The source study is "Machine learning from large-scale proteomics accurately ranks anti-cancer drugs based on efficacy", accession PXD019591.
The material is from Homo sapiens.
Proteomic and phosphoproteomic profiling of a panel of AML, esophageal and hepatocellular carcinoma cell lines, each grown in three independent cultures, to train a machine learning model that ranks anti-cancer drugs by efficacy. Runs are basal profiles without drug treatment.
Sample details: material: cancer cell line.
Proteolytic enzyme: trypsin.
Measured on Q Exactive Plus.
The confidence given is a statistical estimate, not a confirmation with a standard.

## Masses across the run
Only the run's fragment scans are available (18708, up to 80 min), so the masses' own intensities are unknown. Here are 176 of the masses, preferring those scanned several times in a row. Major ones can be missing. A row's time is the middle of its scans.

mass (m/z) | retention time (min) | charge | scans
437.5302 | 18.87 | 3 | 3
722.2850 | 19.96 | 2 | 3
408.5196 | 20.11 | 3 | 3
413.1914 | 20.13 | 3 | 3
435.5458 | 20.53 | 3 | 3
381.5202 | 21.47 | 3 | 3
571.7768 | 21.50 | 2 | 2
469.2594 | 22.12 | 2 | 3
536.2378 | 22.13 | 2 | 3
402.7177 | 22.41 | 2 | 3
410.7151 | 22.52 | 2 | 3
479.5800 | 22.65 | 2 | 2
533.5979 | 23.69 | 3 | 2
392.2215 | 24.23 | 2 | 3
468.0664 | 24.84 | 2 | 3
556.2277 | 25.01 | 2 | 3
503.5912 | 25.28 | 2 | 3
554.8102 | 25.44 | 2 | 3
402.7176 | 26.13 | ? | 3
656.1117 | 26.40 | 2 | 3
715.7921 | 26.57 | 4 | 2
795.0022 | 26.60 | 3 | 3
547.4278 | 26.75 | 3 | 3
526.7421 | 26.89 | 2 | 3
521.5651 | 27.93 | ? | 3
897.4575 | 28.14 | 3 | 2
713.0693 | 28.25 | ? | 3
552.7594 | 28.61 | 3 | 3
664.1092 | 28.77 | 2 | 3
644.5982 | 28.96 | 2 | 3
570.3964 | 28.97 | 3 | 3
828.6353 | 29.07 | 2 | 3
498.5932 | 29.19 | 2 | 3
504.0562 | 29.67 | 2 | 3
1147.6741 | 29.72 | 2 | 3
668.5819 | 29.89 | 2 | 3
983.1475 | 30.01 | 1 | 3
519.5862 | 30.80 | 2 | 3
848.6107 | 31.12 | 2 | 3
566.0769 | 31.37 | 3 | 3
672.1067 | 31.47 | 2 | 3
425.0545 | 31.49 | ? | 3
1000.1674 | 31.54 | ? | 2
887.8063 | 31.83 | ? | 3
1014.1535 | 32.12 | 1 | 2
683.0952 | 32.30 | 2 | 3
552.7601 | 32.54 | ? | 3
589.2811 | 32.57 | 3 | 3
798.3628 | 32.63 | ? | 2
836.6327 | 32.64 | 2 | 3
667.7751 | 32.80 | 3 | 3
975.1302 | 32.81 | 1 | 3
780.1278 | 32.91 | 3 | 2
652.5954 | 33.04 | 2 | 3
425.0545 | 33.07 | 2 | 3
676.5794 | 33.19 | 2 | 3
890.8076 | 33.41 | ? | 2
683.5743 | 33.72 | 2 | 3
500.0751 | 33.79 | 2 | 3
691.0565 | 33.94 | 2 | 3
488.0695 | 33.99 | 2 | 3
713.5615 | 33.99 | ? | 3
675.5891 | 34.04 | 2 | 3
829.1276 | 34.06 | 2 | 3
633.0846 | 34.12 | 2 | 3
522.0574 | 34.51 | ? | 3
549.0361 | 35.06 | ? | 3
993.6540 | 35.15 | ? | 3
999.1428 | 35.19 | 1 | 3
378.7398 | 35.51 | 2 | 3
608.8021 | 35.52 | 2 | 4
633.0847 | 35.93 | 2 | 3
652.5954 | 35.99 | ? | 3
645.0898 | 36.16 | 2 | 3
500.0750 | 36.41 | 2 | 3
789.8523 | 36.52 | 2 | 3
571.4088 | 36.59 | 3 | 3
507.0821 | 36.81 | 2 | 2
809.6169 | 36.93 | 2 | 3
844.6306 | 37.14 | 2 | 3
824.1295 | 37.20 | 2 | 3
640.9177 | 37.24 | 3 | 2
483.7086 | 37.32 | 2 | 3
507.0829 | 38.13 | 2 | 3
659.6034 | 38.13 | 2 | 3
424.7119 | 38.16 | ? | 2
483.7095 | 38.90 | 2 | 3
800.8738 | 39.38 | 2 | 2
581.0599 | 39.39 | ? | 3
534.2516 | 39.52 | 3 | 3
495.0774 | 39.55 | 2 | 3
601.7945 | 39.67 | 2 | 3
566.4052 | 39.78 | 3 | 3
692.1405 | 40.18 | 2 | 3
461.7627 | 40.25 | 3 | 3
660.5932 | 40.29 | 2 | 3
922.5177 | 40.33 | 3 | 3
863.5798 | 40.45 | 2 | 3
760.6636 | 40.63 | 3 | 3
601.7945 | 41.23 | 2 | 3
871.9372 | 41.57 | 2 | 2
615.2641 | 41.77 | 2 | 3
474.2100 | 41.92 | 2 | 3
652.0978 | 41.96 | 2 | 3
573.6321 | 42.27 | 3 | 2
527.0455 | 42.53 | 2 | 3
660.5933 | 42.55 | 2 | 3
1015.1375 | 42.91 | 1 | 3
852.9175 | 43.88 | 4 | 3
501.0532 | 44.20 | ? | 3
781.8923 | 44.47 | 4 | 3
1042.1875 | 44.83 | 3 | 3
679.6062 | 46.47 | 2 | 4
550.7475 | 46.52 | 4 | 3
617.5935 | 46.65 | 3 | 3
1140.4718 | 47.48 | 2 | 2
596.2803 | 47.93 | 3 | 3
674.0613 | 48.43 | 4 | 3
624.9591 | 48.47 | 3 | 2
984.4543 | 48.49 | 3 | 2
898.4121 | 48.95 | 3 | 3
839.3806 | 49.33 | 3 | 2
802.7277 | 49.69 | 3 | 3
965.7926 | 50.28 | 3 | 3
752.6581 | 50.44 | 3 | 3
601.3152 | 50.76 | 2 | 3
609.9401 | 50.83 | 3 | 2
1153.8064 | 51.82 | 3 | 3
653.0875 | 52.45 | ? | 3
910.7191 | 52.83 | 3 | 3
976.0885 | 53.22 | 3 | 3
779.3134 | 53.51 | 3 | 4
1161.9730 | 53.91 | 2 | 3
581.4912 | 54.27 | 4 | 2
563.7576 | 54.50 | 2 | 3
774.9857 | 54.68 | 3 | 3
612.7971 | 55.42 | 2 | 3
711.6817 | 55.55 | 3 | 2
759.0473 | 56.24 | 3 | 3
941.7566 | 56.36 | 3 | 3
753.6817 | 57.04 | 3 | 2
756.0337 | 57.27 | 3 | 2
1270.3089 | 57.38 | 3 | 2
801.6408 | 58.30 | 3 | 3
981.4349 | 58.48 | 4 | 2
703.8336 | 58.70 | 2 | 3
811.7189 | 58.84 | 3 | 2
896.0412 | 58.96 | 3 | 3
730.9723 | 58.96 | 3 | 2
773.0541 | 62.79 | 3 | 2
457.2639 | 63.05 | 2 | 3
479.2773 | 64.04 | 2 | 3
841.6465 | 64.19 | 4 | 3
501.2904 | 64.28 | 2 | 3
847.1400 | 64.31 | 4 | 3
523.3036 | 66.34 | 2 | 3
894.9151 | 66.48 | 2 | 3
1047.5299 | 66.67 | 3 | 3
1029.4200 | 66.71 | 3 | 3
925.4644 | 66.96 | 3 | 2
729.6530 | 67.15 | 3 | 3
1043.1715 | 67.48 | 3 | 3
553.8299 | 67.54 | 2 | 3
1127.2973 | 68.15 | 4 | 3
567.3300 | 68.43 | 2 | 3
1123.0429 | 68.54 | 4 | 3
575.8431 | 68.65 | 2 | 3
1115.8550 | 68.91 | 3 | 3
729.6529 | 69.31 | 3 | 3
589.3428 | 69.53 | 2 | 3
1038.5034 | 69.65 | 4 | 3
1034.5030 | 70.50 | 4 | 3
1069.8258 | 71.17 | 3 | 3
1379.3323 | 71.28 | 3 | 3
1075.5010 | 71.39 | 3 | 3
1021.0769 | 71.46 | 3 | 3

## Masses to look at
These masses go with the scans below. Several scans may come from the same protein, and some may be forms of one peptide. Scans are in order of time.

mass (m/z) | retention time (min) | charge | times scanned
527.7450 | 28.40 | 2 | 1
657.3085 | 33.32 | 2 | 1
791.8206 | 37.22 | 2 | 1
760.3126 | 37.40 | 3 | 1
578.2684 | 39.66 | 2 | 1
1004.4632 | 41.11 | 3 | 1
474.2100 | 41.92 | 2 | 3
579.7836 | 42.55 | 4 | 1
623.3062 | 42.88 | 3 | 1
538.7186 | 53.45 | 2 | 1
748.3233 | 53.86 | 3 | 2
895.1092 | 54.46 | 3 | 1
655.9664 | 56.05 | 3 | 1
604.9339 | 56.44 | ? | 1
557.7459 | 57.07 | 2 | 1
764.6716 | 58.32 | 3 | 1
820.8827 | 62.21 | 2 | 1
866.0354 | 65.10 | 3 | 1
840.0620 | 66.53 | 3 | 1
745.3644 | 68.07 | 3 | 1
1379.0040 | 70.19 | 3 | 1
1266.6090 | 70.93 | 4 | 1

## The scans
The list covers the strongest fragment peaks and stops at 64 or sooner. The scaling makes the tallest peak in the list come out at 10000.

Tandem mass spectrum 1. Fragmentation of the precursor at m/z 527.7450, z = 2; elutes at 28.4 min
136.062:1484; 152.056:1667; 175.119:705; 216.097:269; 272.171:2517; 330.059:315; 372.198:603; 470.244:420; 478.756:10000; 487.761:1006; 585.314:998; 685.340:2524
Candidate: SQRPFS[Phospho]PR
Match probability: 99%
From: Leucine zipper protein 1 (LUZP1, Q86V48)
Peaks accounted for: 175.119 -> y1 | 216.097 -> b2 | 272.171 -> y2 | 372.198 -> b3 | 478.756 -> prec-H3PO4++ | 585.314 -> y5-H3PO4 | 685.340 -> b6-H3PO4

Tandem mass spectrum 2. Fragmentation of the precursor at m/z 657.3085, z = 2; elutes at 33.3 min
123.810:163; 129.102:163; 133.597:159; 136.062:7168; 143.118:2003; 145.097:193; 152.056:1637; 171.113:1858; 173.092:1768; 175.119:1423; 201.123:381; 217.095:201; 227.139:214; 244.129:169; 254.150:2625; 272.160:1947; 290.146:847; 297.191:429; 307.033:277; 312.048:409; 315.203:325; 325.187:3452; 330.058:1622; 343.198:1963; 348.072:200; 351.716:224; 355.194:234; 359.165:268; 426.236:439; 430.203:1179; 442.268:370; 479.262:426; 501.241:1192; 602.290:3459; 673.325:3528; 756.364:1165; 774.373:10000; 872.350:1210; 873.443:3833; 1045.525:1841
Candidate: AVTAVTATAAS[Phospho]DR
Match probability: 99%
From: Hepatoma-derived growth factor-related protein 2 (HDGFL2, Q7Z4V5)
Peaks accounted for: 143.118 -> a2 | 145.097 -> internal-TA-CO | 171.113 -> b2 | 173.092 -> internal-TA | 175.119 -> y1 | 201.123 -> internal-VT | 244.129 -> internal-ATA | 254.150 -> b3-H2O | 272.160 -> b3 | 290.146 -> y2 | 315.203 -> a4 | 325.187 -> b4-H2O | 343.198 -> b4 | 359.165 -> y3-H3PO4 | 430.203 -> y4-H3PO4 | 442.268 -> b5 | 501.241 -> y5-H3PO4 | 602.290 -> y6-H3PO4 | 673.325 -> y7-H3PO4 | 774.373 -> y8-H3PO4 | 872.350 -> y8 | 873.443 -> y9-H3PO4 | 1045.525 -> y11-H3PO4

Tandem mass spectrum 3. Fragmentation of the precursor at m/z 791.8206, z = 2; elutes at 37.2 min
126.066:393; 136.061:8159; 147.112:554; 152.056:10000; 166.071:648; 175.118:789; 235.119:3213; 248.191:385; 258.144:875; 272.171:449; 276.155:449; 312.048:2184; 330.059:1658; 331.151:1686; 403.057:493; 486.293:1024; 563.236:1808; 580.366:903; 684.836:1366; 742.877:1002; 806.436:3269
Candidate: HPNYS[Phospho]PPGS[Phospho]PIEK
Match probability: 75%
Next best: HPNY[Phospho]SPPGS[Phospho]PIEK, probability 5%; HPNY[Phospho]S[Phospho]PPGSPIEK, probability 5%
Positional isomers that this scan does not fully resolve.
From: Zinc finger transcription factor Trps1 (TRPS1, Q9UHF7)
Peaks accounted for, taking the likeliest candidate: 147.112 -> y1 | 235.119 -> b2 | 258.144 -> y2-H2O | 276.155 -> y2 | 331.151 -> b3-H2O | 486.293 -> y4 | 806.436 -> y8-H3PO4

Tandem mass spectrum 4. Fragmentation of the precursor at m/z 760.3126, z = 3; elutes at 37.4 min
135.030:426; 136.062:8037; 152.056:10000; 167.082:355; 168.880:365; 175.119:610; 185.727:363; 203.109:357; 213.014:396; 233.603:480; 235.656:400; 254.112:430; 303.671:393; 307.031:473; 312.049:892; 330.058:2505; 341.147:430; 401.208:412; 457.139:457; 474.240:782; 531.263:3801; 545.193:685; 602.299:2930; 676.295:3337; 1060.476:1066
Candidate: AYSGSDLPS[Phospho]SSSGGAN[Deamidated]GTAGGGGGAR
Match probability: 60%
From: E3 ubiquitin-protein ligase ZNRF2 (ZNRF2, Q8NHG8), if the peptide is right
Peaks accounted for: 175.119 -> y1 | 474.240 -> y6 | 531.263 -> y7 | 602.299 -> y8 | 676.295 -> b7-H2O | 1060.476 -> y14

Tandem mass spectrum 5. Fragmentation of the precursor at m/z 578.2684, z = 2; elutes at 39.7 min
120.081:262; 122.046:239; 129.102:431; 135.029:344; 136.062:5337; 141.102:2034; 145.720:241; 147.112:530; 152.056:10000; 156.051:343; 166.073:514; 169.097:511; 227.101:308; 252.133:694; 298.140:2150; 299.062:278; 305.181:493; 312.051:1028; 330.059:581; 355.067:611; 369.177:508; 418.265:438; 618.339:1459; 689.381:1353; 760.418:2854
Candidate: S[Phospho]VEAAAELSAK
Match probability: 99%
From: Parathymosin (PTMS, P20962)
Peaks accounted for: 129.102 -> y1-H2O | 147.112 -> y1 | 169.097 -> b2-H3PO4 | 298.140 -> b3-H3PO4 | 305.181 -> y3 | 369.177 -> b4-H3PO4 | 418.265 -> y4 | 618.339 -> y6 | 689.381 -> y7 | 760.418 -> y8

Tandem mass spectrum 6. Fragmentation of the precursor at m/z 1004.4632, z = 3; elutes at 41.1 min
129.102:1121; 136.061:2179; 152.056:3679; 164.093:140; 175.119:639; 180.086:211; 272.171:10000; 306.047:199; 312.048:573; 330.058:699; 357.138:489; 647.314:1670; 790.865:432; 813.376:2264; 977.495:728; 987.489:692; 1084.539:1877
Candidate: AAKPGPAEAPSPTASPSGDAS[Phospho]PPATAPYDPR
Match probability: 40%
Next best: AAKPGPAEAPSPTAS[Phospho]PSGDASPPATAPYDPR, probability 10%; AAKPGPAEAPSPTASPS[Phospho]GDASPPATAPYDPR, probability 5%
Positional isomers that this scan does not fully resolve.
From: Zinc finger CCCH domain-containing protein 4 (ZC3H4, Q9UPT8), if the peptide is right
Peaks accounted for, taking the likeliest candidate: 175.119 -> y1 | 272.171 -> y2 | 357.138 -> internal-PSGD | 647.314 -> y5 | 790.865 -> y16-H3PO4++ | 977.495 -> b11 | 987.489 -> y9 | 1084.539 -> y10

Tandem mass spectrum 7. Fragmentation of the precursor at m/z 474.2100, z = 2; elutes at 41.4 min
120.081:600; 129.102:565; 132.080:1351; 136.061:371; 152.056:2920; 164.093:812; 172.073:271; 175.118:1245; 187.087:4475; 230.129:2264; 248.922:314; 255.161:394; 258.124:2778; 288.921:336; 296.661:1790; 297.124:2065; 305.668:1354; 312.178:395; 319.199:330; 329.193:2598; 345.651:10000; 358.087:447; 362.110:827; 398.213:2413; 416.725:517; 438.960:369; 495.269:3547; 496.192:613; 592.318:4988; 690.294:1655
Candidate: AWPPS[Phospho]PGR
Match probability: 99%
From: Junctional cadherin 5-associated protein (JCAD, Q9P266)
Peaks accounted for: 175.118 -> y1 | 230.129 -> a2 | 258.124 -> b2 | 296.661 -> y6-H3PO4++ | 297.124 -> y5++ | 329.193 -> y3 | 345.651 -> y6++ | 362.110 -> internal-PPS[Phospho] | 398.213 -> y4-H3PO4 | 495.269 -> y5-H3PO4 | 496.192 -> y4 | 592.318 -> y6-H3PO4 | 690.294 -> y6

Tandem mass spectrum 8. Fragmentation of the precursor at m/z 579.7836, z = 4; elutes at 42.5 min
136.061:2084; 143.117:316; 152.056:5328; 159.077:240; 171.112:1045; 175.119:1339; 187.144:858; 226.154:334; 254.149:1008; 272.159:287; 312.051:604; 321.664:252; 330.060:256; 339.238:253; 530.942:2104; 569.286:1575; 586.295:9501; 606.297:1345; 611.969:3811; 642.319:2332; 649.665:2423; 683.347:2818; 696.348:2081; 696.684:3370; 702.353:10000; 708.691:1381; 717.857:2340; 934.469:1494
Candidate: IGTLQDRPPS[Phospho]PFREPPGSER
Match probability: 90%
From: Pleckstrin homology-like domain family B member 1 (PHLDB1, Q86UU1)
Peaks accounted for: 143.117 -> a2 | 171.112 -> b2 | 175.119 -> y1 | 254.149 -> b3-H2O | 272.159 -> b3 | 321.664 -> y6++ | 586.295 -> y10++ | 642.319 -> y6 | 717.857 -> y13-H3PO4++

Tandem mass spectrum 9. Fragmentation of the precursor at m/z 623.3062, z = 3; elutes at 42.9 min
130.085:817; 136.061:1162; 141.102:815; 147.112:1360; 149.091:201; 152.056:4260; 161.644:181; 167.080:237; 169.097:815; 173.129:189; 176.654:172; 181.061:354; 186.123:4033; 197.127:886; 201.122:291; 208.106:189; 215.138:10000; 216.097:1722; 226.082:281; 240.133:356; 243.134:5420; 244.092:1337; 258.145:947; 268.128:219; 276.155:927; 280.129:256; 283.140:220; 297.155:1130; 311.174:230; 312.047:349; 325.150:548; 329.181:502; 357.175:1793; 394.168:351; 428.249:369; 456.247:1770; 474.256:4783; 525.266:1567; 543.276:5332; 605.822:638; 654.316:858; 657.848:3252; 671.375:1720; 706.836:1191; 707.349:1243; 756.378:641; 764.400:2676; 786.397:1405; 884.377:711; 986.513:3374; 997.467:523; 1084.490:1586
Candidate: LENVSQLSLDKS[Phospho]PTEK
Match probability: 99%
From: Poly(ADP-ribose) glycohydrolase (PARG, Q86W56)
Peaks accounted for: 130.085 -> y1-NH3 | 147.112 -> y1 | 173.129 -> internal-LS-CO | 201.122 -> internal-LS | 215.138 -> a2 | 216.097 -> internal-SQ | 226.082 -> internal-EN-H2O | 243.134 -> b2 | 244.092 -> internal-EN | 258.145 -> y2-H2O | 276.155 -> y2 | 329.181 -> a3 | 357.175 -> b3 | 428.249 -> a4 | 456.247 -> b4 | 474.256 -> y4 | 525.266 -> b5-H2O | 543.276 -> b5 | 605.822 -> b11-NH3++ | 657.848 -> y12-H3PO4++ | 671.375 -> y6-H3PO4 | 706.836 -> y12++ | 756.378 -> y13++ | 764.400 -> y14-H3PO4++ | 786.397 -> y7-H3PO4 | 884.377 -> y7 | 986.513 -> y9-H3PO4 | 997.467 -> y8 | 1084.490 -> y9

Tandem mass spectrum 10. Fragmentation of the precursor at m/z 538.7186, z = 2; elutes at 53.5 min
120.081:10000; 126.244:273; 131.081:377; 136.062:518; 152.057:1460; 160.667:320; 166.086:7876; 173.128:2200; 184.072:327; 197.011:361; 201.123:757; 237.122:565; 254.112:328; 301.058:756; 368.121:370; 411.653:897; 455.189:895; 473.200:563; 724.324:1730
Candidate: SLS[Phospho]PSSNSAF
Match probability: 50%
From: Junctional cadherin 5-associated protein (JCAD, Q9P266), if the peptide is right
Peaks accounted for: 120.081 -> imm(F) | 166.086 -> y1 | 173.128 -> a2 | 201.123 -> b2 | 237.122 -> y2 | 368.121 -> b3 | 473.200 -> internal-PSSNS

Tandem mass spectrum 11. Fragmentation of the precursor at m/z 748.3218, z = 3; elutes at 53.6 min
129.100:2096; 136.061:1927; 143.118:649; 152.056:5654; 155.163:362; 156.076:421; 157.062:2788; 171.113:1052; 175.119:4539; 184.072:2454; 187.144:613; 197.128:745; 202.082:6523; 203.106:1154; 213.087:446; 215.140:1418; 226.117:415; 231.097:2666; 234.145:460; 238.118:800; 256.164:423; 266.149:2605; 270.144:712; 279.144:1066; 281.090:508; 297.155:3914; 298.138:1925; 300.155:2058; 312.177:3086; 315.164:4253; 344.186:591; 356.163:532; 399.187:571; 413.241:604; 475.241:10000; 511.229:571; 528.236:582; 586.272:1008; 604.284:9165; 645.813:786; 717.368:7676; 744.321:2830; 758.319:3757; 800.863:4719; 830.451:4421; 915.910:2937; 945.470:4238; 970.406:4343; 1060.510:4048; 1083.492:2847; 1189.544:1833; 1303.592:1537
Candidate: NSITEIS[Phospho]DNEDDLLEYHR
Match probability: 99%
From: Pleckstrin homology-like domain family B member 1 (PHLDB1, Q86UU1)
Peaks accounted for: 175.119 -> y1 | 184.072 -> b2-H2O | 187.144 -> internal-IT-CO | 197.128 -> internal-IT-H2O | 202.082 -> b2 | 213.087 -> internal-TE-H2O | 215.140 -> internal-IT | 231.097 -> internal-TE | 281.090 -> internal-IS[Phospho] | 297.155 -> b3-H2O | 298.138 -> b3-NH3 | 312.177 -> y2 | 315.164 -> b3 | 399.187 -> b4-NH3 | 475.241 -> y3 | 586.272 -> y4-H2O | 604.284 -> y4 | 717.368 -> y5 | 744.321 -> y12-H3PO4++ | 800.863 -> y13-H3PO4++ | 830.451 -> y6 | 915.910 -> y15-H3PO4++ | 945.470 -> y7 | 1060.510 -> y8 | 1189.544 -> y9 | 1303.592 -> y10

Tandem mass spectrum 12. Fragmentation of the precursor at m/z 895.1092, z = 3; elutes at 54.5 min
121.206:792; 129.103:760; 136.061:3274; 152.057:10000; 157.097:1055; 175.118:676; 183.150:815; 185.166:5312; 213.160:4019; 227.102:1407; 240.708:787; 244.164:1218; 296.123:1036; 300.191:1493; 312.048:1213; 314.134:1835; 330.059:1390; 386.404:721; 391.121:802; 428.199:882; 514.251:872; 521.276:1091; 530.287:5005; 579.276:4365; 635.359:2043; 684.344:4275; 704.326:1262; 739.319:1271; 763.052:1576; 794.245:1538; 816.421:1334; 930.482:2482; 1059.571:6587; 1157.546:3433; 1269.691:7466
Candidate: VLSPESLSC[Carbamidomethyl]TEIPIPLNERHS[Phospho]PK
Match probability: 90%
From: Junctional cadherin 5-associated protein (JCAD, Q9P266)
Peaks accounted for: 129.103 -> y1-H2O | 157.097 -> y3-H3PO4++ | 185.166 -> a2 | 213.160 -> b2 | 227.102 -> internal-PE | 244.164 -> y2 | 296.123 -> internal-SPE-H2O | 300.191 -> b3 | 314.134 -> internal-SPE | 514.251 -> internal-PESLS | 530.287 -> y9-H3PO4++ | 579.276 -> y9++ | 635.359 -> y11-H3PO4++ | 684.344 -> y11++ | 704.326 -> y5 | 930.482 -> y16-H3PO4++ | 1059.571 -> y9-H3PO4 | 1157.546 -> y9

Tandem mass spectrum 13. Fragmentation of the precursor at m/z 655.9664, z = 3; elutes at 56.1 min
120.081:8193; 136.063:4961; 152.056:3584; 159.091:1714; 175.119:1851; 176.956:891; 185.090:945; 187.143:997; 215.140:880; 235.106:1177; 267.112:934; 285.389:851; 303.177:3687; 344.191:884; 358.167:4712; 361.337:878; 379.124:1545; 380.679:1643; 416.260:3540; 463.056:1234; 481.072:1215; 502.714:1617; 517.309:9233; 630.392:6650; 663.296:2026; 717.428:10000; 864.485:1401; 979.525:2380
Candidate: WAAHGAS[Phospho]PEDFSLTLGAR
Match probability: 99%
From: Pleckstrin homology-like domain family B member 1 (PHLDB1, Q86UU1)
Peaks accounted for: 120.081 -> imm(F) | 159.091 -> imm(W) | 175.119 -> y1 | 187.143 -> internal-LT-CO | 215.140 -> internal-LT | 235.106 -> internal-FS | 303.177 -> y3 | 380.679 -> b8-H3PO4++ | 416.260 -> y4 | 502.714 -> b10-H3PO4++ | 517.309 -> y5 | 630.392 -> y6 | 663.296 -> b7-H3PO4 | 717.428 -> y7 | 864.485 -> y8 | 979.525 -> y9

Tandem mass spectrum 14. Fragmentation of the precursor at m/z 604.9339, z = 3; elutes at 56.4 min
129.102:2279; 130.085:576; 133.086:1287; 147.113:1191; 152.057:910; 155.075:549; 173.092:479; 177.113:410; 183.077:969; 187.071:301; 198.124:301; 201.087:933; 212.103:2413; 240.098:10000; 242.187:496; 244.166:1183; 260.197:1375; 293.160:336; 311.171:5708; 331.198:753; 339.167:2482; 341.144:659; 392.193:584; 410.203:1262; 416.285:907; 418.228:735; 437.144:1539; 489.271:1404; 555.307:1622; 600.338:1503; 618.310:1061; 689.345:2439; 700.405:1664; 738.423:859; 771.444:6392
Candidate: AS[Phospho]LGSLEGEAEAEASSPK
Match probability: 65%
Next best: ASLGS[Phospho]LEGEAEAEASSPK, probability 25%
Positional isomers that this scan does not fully resolve.
From: Neuroblast differentiation-associated protein AHNAK (AHNAK, Q09666)
Peaks accounted for, taking the likeliest candidate: 129.102 -> y1-H2O | 130.085 -> y1-NH3 | 147.113 -> y1 | 244.166 -> y2 | 311.171 -> b4-H3PO4 | 331.198 -> y3 | 418.228 -> y4 | 489.271 -> y5 | 618.310 -> y6 | 689.345 -> y7

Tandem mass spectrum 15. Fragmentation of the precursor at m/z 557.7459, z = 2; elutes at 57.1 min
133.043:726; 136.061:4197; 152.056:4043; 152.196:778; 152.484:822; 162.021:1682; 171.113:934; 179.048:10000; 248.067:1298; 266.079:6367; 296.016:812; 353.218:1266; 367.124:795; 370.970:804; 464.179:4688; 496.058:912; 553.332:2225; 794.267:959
Candidate: VAS[Phospho]ISLPTSC[Carbamidomethyl]
Match probability: 70%
Next best: VASIS[Phospho]LPTSC[Carbamidomethyl], probability 25%
Positional isomers that this scan does not fully resolve.
From: Serine protease 1 (PRSS1, P00760, Bos taurus), a common contaminant
Peaks accounted for, taking the likeliest candidate: 133.043 -> imm(C(cam)) | 171.113 -> b2 | 179.048 -> y1 | 248.067 -> y2-H2O | 266.079 -> y2 | 353.218 -> b4-H3PO4 | 367.124 -> y3 | 464.179 -> y4 | 553.332 -> b6-H3PO4

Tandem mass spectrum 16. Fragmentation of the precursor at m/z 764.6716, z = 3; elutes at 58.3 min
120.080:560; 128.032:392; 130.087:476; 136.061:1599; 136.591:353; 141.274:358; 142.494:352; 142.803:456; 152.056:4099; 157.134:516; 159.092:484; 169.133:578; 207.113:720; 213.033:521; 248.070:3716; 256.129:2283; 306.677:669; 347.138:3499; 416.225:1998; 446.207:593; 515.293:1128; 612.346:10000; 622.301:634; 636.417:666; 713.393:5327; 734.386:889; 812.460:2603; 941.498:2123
Candidate: SC[Carbamidomethyl]VVGFSSLS[Phospho]SC[Carbamidomethyl]EVTPVGSPR
Match probability: 30%
Next best: SC[Carbamidomethyl]VVGFSS[Phospho]LSSC[Carbamidomethyl]EVTPVGSPR, probability 25%; SC[Carbamidomethyl]VVGFS[Phospho]SLSSC[Carbamidomethyl]EVTPVGSPR, probability 25%; SC[Carbamidomethyl]VVGFSSLSS[Phospho]C[Carbamidomethyl]EVTPVGSPR, probability 15%
Positional isomers that this scan does not fully resolve.
From: Keratin, type II cytoskeletal 80 (KRT80, Q6KB66) (or a close relative), a common contaminant
Peaks accounted for, taking the likeliest candidate: 120.080 -> imm(F) | 136.591 -> y2++ | 248.070 -> b2 | 306.677 -> y6++ | 347.138 -> b3 | 416.225 -> y4 | 446.207 -> b4 | 515.293 -> y5 | 612.346 -> y6 | 713.393 -> y7 | 812.460 -> y8 | 941.498 -> y9

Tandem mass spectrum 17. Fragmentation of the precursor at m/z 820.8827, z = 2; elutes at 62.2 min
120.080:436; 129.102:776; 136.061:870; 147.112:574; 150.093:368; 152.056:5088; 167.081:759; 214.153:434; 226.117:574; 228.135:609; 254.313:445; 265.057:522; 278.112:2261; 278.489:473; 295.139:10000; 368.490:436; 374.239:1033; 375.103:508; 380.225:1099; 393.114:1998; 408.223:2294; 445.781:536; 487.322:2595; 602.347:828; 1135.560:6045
Candidate: S[Phospho]PQISMSDIDLNLK
Match probability: 99%
From: Neuroblast differentiation-associated protein AHNAK (AHNAK, Q09666)
Peaks accounted for: 129.102 -> y1-H2O | 147.112 -> y1 | 167.081 -> b2-H3PO4 | 226.117 -> internal-PQ | 265.057 -> b2 | 295.139 -> b3-H3PO4 | 374.239 -> y3 | 375.103 -> b3-H2O | 393.114 -> b3 | 408.223 -> b4-H3PO4 | 487.322 -> y4 | 602.347 -> y5 | 1135.560 -> y10

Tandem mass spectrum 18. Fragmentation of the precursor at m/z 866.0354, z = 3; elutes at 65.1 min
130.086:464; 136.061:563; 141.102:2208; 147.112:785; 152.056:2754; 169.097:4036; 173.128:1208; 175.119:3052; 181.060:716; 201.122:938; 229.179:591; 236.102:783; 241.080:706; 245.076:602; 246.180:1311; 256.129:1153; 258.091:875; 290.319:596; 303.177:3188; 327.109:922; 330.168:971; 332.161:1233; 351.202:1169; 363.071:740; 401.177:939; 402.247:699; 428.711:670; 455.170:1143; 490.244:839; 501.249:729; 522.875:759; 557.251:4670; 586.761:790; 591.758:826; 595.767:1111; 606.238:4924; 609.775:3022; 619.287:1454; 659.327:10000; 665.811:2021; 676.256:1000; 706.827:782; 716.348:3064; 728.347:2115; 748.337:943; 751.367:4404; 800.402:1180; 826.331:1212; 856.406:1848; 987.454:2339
Candidate: LSPAYSLGSLTGAS[Phospho]PC[Carbamidomethyl]QS[Phospho]PC[Carbamidomethyl]VQR
Match probability: 30%
Next best: LS[Phospho]PAYSLGSLTGASPC[Carbamidomethyl]QS[Phospho]PC[Carbamidomethyl]VQR, probability 20%; LSPAYS[Phospho]LGSLTGASPC[Carbamidomethyl]QS[Phospho]PC[Carbamidomethyl]VQR, probability 15%; LSPAYSLGS[Phospho]LTGASPC[Carbamidomethyl]QS[Phospho]PC[Carbamidomethyl]VQR, probability 10%
Positional isomers that this scan does not fully resolve.
From: Pleckstrin homology-like domain family B member 1 (PHLDB1, Q86UU1), if the peptide is right
Peaks accounted for, taking the likeliest candidate: 141.102 -> internal-PA-CO | 169.097 -> internal-PA | 173.128 -> a2 | 175.119 -> y1 | 201.122 -> b2 | 256.129 -> internal-SPA | 258.091 -> internal-PC[Carbamidomethyl] | 303.177 -> y2 | 330.168 -> y5++ | 332.161 -> internal-PAY | 351.202 -> b4-H2O | 402.247 -> y3 | 428.711 -> y7-H3PO4++ | 557.251 -> y9-H3PO4++ | 606.238 -> y9++ | 659.327 -> y5 | 728.347 -> y6-H3PO4 | 826.331 -> y6 | 856.406 -> y7-H3PO4

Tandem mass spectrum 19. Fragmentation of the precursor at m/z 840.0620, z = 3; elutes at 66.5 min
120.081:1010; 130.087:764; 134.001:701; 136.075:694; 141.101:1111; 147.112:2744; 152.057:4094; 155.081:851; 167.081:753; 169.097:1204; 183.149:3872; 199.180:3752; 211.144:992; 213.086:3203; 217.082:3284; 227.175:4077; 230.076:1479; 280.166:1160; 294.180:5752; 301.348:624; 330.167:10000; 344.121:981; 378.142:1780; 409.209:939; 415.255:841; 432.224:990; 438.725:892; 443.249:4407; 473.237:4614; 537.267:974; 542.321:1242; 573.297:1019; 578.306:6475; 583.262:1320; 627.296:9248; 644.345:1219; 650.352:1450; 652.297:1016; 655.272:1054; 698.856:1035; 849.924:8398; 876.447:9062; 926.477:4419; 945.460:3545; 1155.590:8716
Candidate: TDLLVNDNPDPAPLS[Phospho]PELQDFK
Match probability: 99%
From: Zinc finger transcription factor Trps1 (TRPS1, Q9UHF7)
Peaks accounted for: 120.081 -> imm(F) | 130.087 -> y1-NH3 | 141.101 -> internal-PA-CO | 147.112 -> y1 | 169.097 -> internal-PA | 183.149 -> internal-PL-CO | 199.180 -> internal-LL-CO | 211.144 -> internal-PL | 213.086 -> internal-PD | 217.082 -> b2 | 227.175 -> internal-LL | 230.076 -> internal-ND | 294.180 -> y2 | 330.167 -> b3 | 344.121 -> internal-NDN | 378.142 -> internal-PLS[Phospho] | 409.209 -> y3 | 415.255 -> a4 | 438.725 -> y7++ | 443.249 -> b4 | 473.237 -> y8-H3PO4++ | 537.267 -> y4 | 542.321 -> b5 | 578.306 -> y10-H3PO4++ | 627.296 -> y10++ | 650.352 -> y5 | 876.447 -> y7 | 945.460 -> y8-H3PO4 | 1155.590 -> y10-H3PO4

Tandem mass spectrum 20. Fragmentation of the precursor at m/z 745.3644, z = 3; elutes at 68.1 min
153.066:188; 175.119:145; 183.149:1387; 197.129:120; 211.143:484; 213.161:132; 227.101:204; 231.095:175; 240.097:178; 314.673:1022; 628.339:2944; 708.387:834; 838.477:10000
Candidate: VLS[Phospho]PESLSC[Carbamidomethyl]TEIPIPLNER
Match probability: 65%
Next best: VLSPES[Phospho]LSC[Carbamidomethyl]TEIPIPLNER, probability 15%; VLSPESLS[Phospho]C[Carbamidomethyl]TEIPIPLNER, probability 5%; VLSPESLSC[Carbamidomethyl]T[Phospho]EIPIPLNER, probability 5%
Positional isomers that this scan does not fully resolve.
From: Junctional cadherin 5-associated protein (JCAD, Q9P266)
Peaks accounted for, taking the likeliest candidate: 175.119 -> y1 | 183.149 -> internal-IP-CO | 211.143 -> internal-IP | 213.161 -> b2 | 227.101 -> internal-PE | 231.095 -> internal-TE | 314.673 -> y5++ | 628.339 -> y5 | 708.387 -> b7-H3PO4 | 838.477 -> y7

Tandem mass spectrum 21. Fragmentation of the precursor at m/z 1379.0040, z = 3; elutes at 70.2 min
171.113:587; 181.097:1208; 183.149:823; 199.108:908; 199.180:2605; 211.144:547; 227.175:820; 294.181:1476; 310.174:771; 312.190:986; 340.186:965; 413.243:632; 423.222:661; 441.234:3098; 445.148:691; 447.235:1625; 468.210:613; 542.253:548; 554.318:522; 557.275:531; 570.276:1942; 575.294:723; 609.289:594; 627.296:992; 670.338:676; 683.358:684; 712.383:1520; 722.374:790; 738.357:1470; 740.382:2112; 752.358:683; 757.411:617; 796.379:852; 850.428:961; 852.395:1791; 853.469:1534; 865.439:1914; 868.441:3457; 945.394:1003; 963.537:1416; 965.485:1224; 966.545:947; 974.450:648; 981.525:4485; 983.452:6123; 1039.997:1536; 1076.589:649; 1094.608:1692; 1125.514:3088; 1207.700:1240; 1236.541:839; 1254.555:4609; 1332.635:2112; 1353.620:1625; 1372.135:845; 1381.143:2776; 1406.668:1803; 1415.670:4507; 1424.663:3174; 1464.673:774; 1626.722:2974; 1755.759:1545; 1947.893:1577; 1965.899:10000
Candidate: IIPTLEEGLQLPS[Phospho]PTATSQLPLESDAVEC[Carbamidomethyl]LNYQHYK
Match probability: 95%
From: Heterogeneous nuclear ribonucleoprotein K (HNRNPK, P61978)
Peaks accounted for: 171.113 -> internal-GL | 181.097 -> internal-PT-H2O | 183.149 -> internal-IP-CO | 199.108 -> internal-PT | 199.180 -> a2 | 211.144 -> internal-IP | 227.175 -> b2 | 294.181 -> internal-IPT-H2O | 310.174 -> y2 | 312.190 -> internal-IPT | 340.186 -> internal-PLE | 441.234 -> internal-PTLE | 447.235 -> y3 | 570.276 -> internal-PTLEE | 575.294 -> y4 | 627.296 -> internal-PTLEEG | 738.357 -> y5 | 852.395 -> y6 | 853.469 -> b8 | 965.485 -> y7 | 966.545 -> b9 | 974.450 -> y16-H2O++ | 983.452 -> y16++ | 1039.997 -> y17++ | 1076.589 -> b10-H2O | 1094.608 -> b10 | 1125.514 -> y8 | 1207.700 -> b11 | 1236.541 -> y9-H2O | 1254.555 -> y9 | 1332.635 -> y23++ | 1353.620 -> y10 | 1415.670 -> y25-H3PO4++ | 1424.663 -> y11 | 1464.673 -> y25++ | 1626.722 -> y13 | 1755.759 -> y14 | 1947.893 -> y16-H2O | 1965.899 -> y16

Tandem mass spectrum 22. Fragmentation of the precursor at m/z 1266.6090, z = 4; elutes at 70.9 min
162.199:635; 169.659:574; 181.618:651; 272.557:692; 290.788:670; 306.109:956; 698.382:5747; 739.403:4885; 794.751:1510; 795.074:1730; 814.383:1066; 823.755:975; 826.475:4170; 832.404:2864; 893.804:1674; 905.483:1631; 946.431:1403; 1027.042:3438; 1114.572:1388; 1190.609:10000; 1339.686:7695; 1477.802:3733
Candidate: unidentified

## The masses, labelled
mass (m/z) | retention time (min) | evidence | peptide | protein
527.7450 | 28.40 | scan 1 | SQRPFS[Phospho]PR | LUZP1
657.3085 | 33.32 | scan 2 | AVTAVTATAAS[Phospho]DR | HDGFL2
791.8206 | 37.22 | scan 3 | HPNYS[Phospho]PPGS[Phospho]PIEK (site uncertain) | TRPS1
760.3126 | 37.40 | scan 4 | AYSGSDLPS[Phospho]SSSGGAN[Deamidated]GTAGGGGGAR (uncertain) | ZNRF2, if the peptide is right
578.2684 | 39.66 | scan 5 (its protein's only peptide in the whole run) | S[Phospho]VEAAAELSAK | PTMS (rests on one peptide)
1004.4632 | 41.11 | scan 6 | AAKPGPAEAPSPTASPSGDAS[Phospho]PPATAPYDPR (only a guess) | ZC3H4, if the peptide is right
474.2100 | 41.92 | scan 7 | AWPPS[Phospho]PGR | JCAD
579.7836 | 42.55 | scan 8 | IGTLQDRPPS[Phospho]PFREPPGSER | PHLDB1
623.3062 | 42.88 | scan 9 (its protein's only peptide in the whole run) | LENVSQLSLDKS[Phospho]PTEK | PARG (rests on one peptide)
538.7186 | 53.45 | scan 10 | SLS[Phospho]PSSNSAF (uncertain) | JCAD, if the peptide is right
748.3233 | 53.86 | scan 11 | NSITEIS[Phospho]DNEDDLLEYHR | PHLDB1
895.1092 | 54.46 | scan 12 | VLSPESLSC[Carbamidomethyl]TEIPIPLNERHS[Phospho]PK | JCAD
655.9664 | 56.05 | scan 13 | WAAHGAS[Phospho]PEDFSLTLGAR | PHLDB1
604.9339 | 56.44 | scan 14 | AS[Phospho]LGSLEGEAEAEASSPK (site uncertain) | AHNAK
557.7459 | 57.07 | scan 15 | VAS[Phospho]ISLPTSC[Carbamidomethyl] (site uncertain) | PRSS1 of Bos taurus, a contaminant
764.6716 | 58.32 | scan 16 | SC[Carbamidomethyl]VVGFSSLS[Phospho]SC[Carbamidomethyl]EVTPVGSPR (site uncertain) | KRT80 (or a close relative), a contaminant
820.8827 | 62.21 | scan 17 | S[Phospho]PQISMSDIDLNLK | AHNAK
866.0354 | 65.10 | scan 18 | LSPAYSLGSLTGAS[Phospho]PC[Carbamidomethyl]QS[Phospho]PC[Carbamidomethyl]VQR (only a guess) | PHLDB1, if the peptide is right
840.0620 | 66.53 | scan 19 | TDLLVNDNPDPAPLS[Phospho]PELQDFK | TRPS1
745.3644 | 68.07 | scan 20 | VLS[Phospho]PESLSC[Carbamidomethyl]TEIPIPLNER (site uncertain) | JCAD
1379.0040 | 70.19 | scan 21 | IIPTLEEGLQLPS[Phospho]PTATSQLPLESDAVEC[Carbamidomethyl]LNYQHYK | HNRNPK
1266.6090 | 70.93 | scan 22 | unassigned | -

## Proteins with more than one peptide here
- Scans 3 and 19: 2 peptides of Zinc finger transcription factor Trps1 (TRPS1, Q9UHF7). These scans cover residues 202-223 and 1077-1089 of its 1281 residues.
- Scans 7, 12 and 20: 3 peptides of Junctional cadherin 5-associated protein (JCAD, Q9P266). These scans cover residues 235-257 and 927-934 of its 1359 residues. Scan 10 may belong here too.
- Scans 8, 11 and 13: 3 peptides of Pleckstrin homology-like domain family B member 1 (PHLDB1, Q86UU1). These scans cover residues 395-414, 495-512 and 577-594 of its 1377 residues. Scan 18 may belong here too.
- Scans 14 and 17: 2 peptides of Neuroblast differentiation-associated protein AHNAK (AHNAK, Q09666). These scans cover residues 4516-4529 and 5748-5765 of its 5890 residues.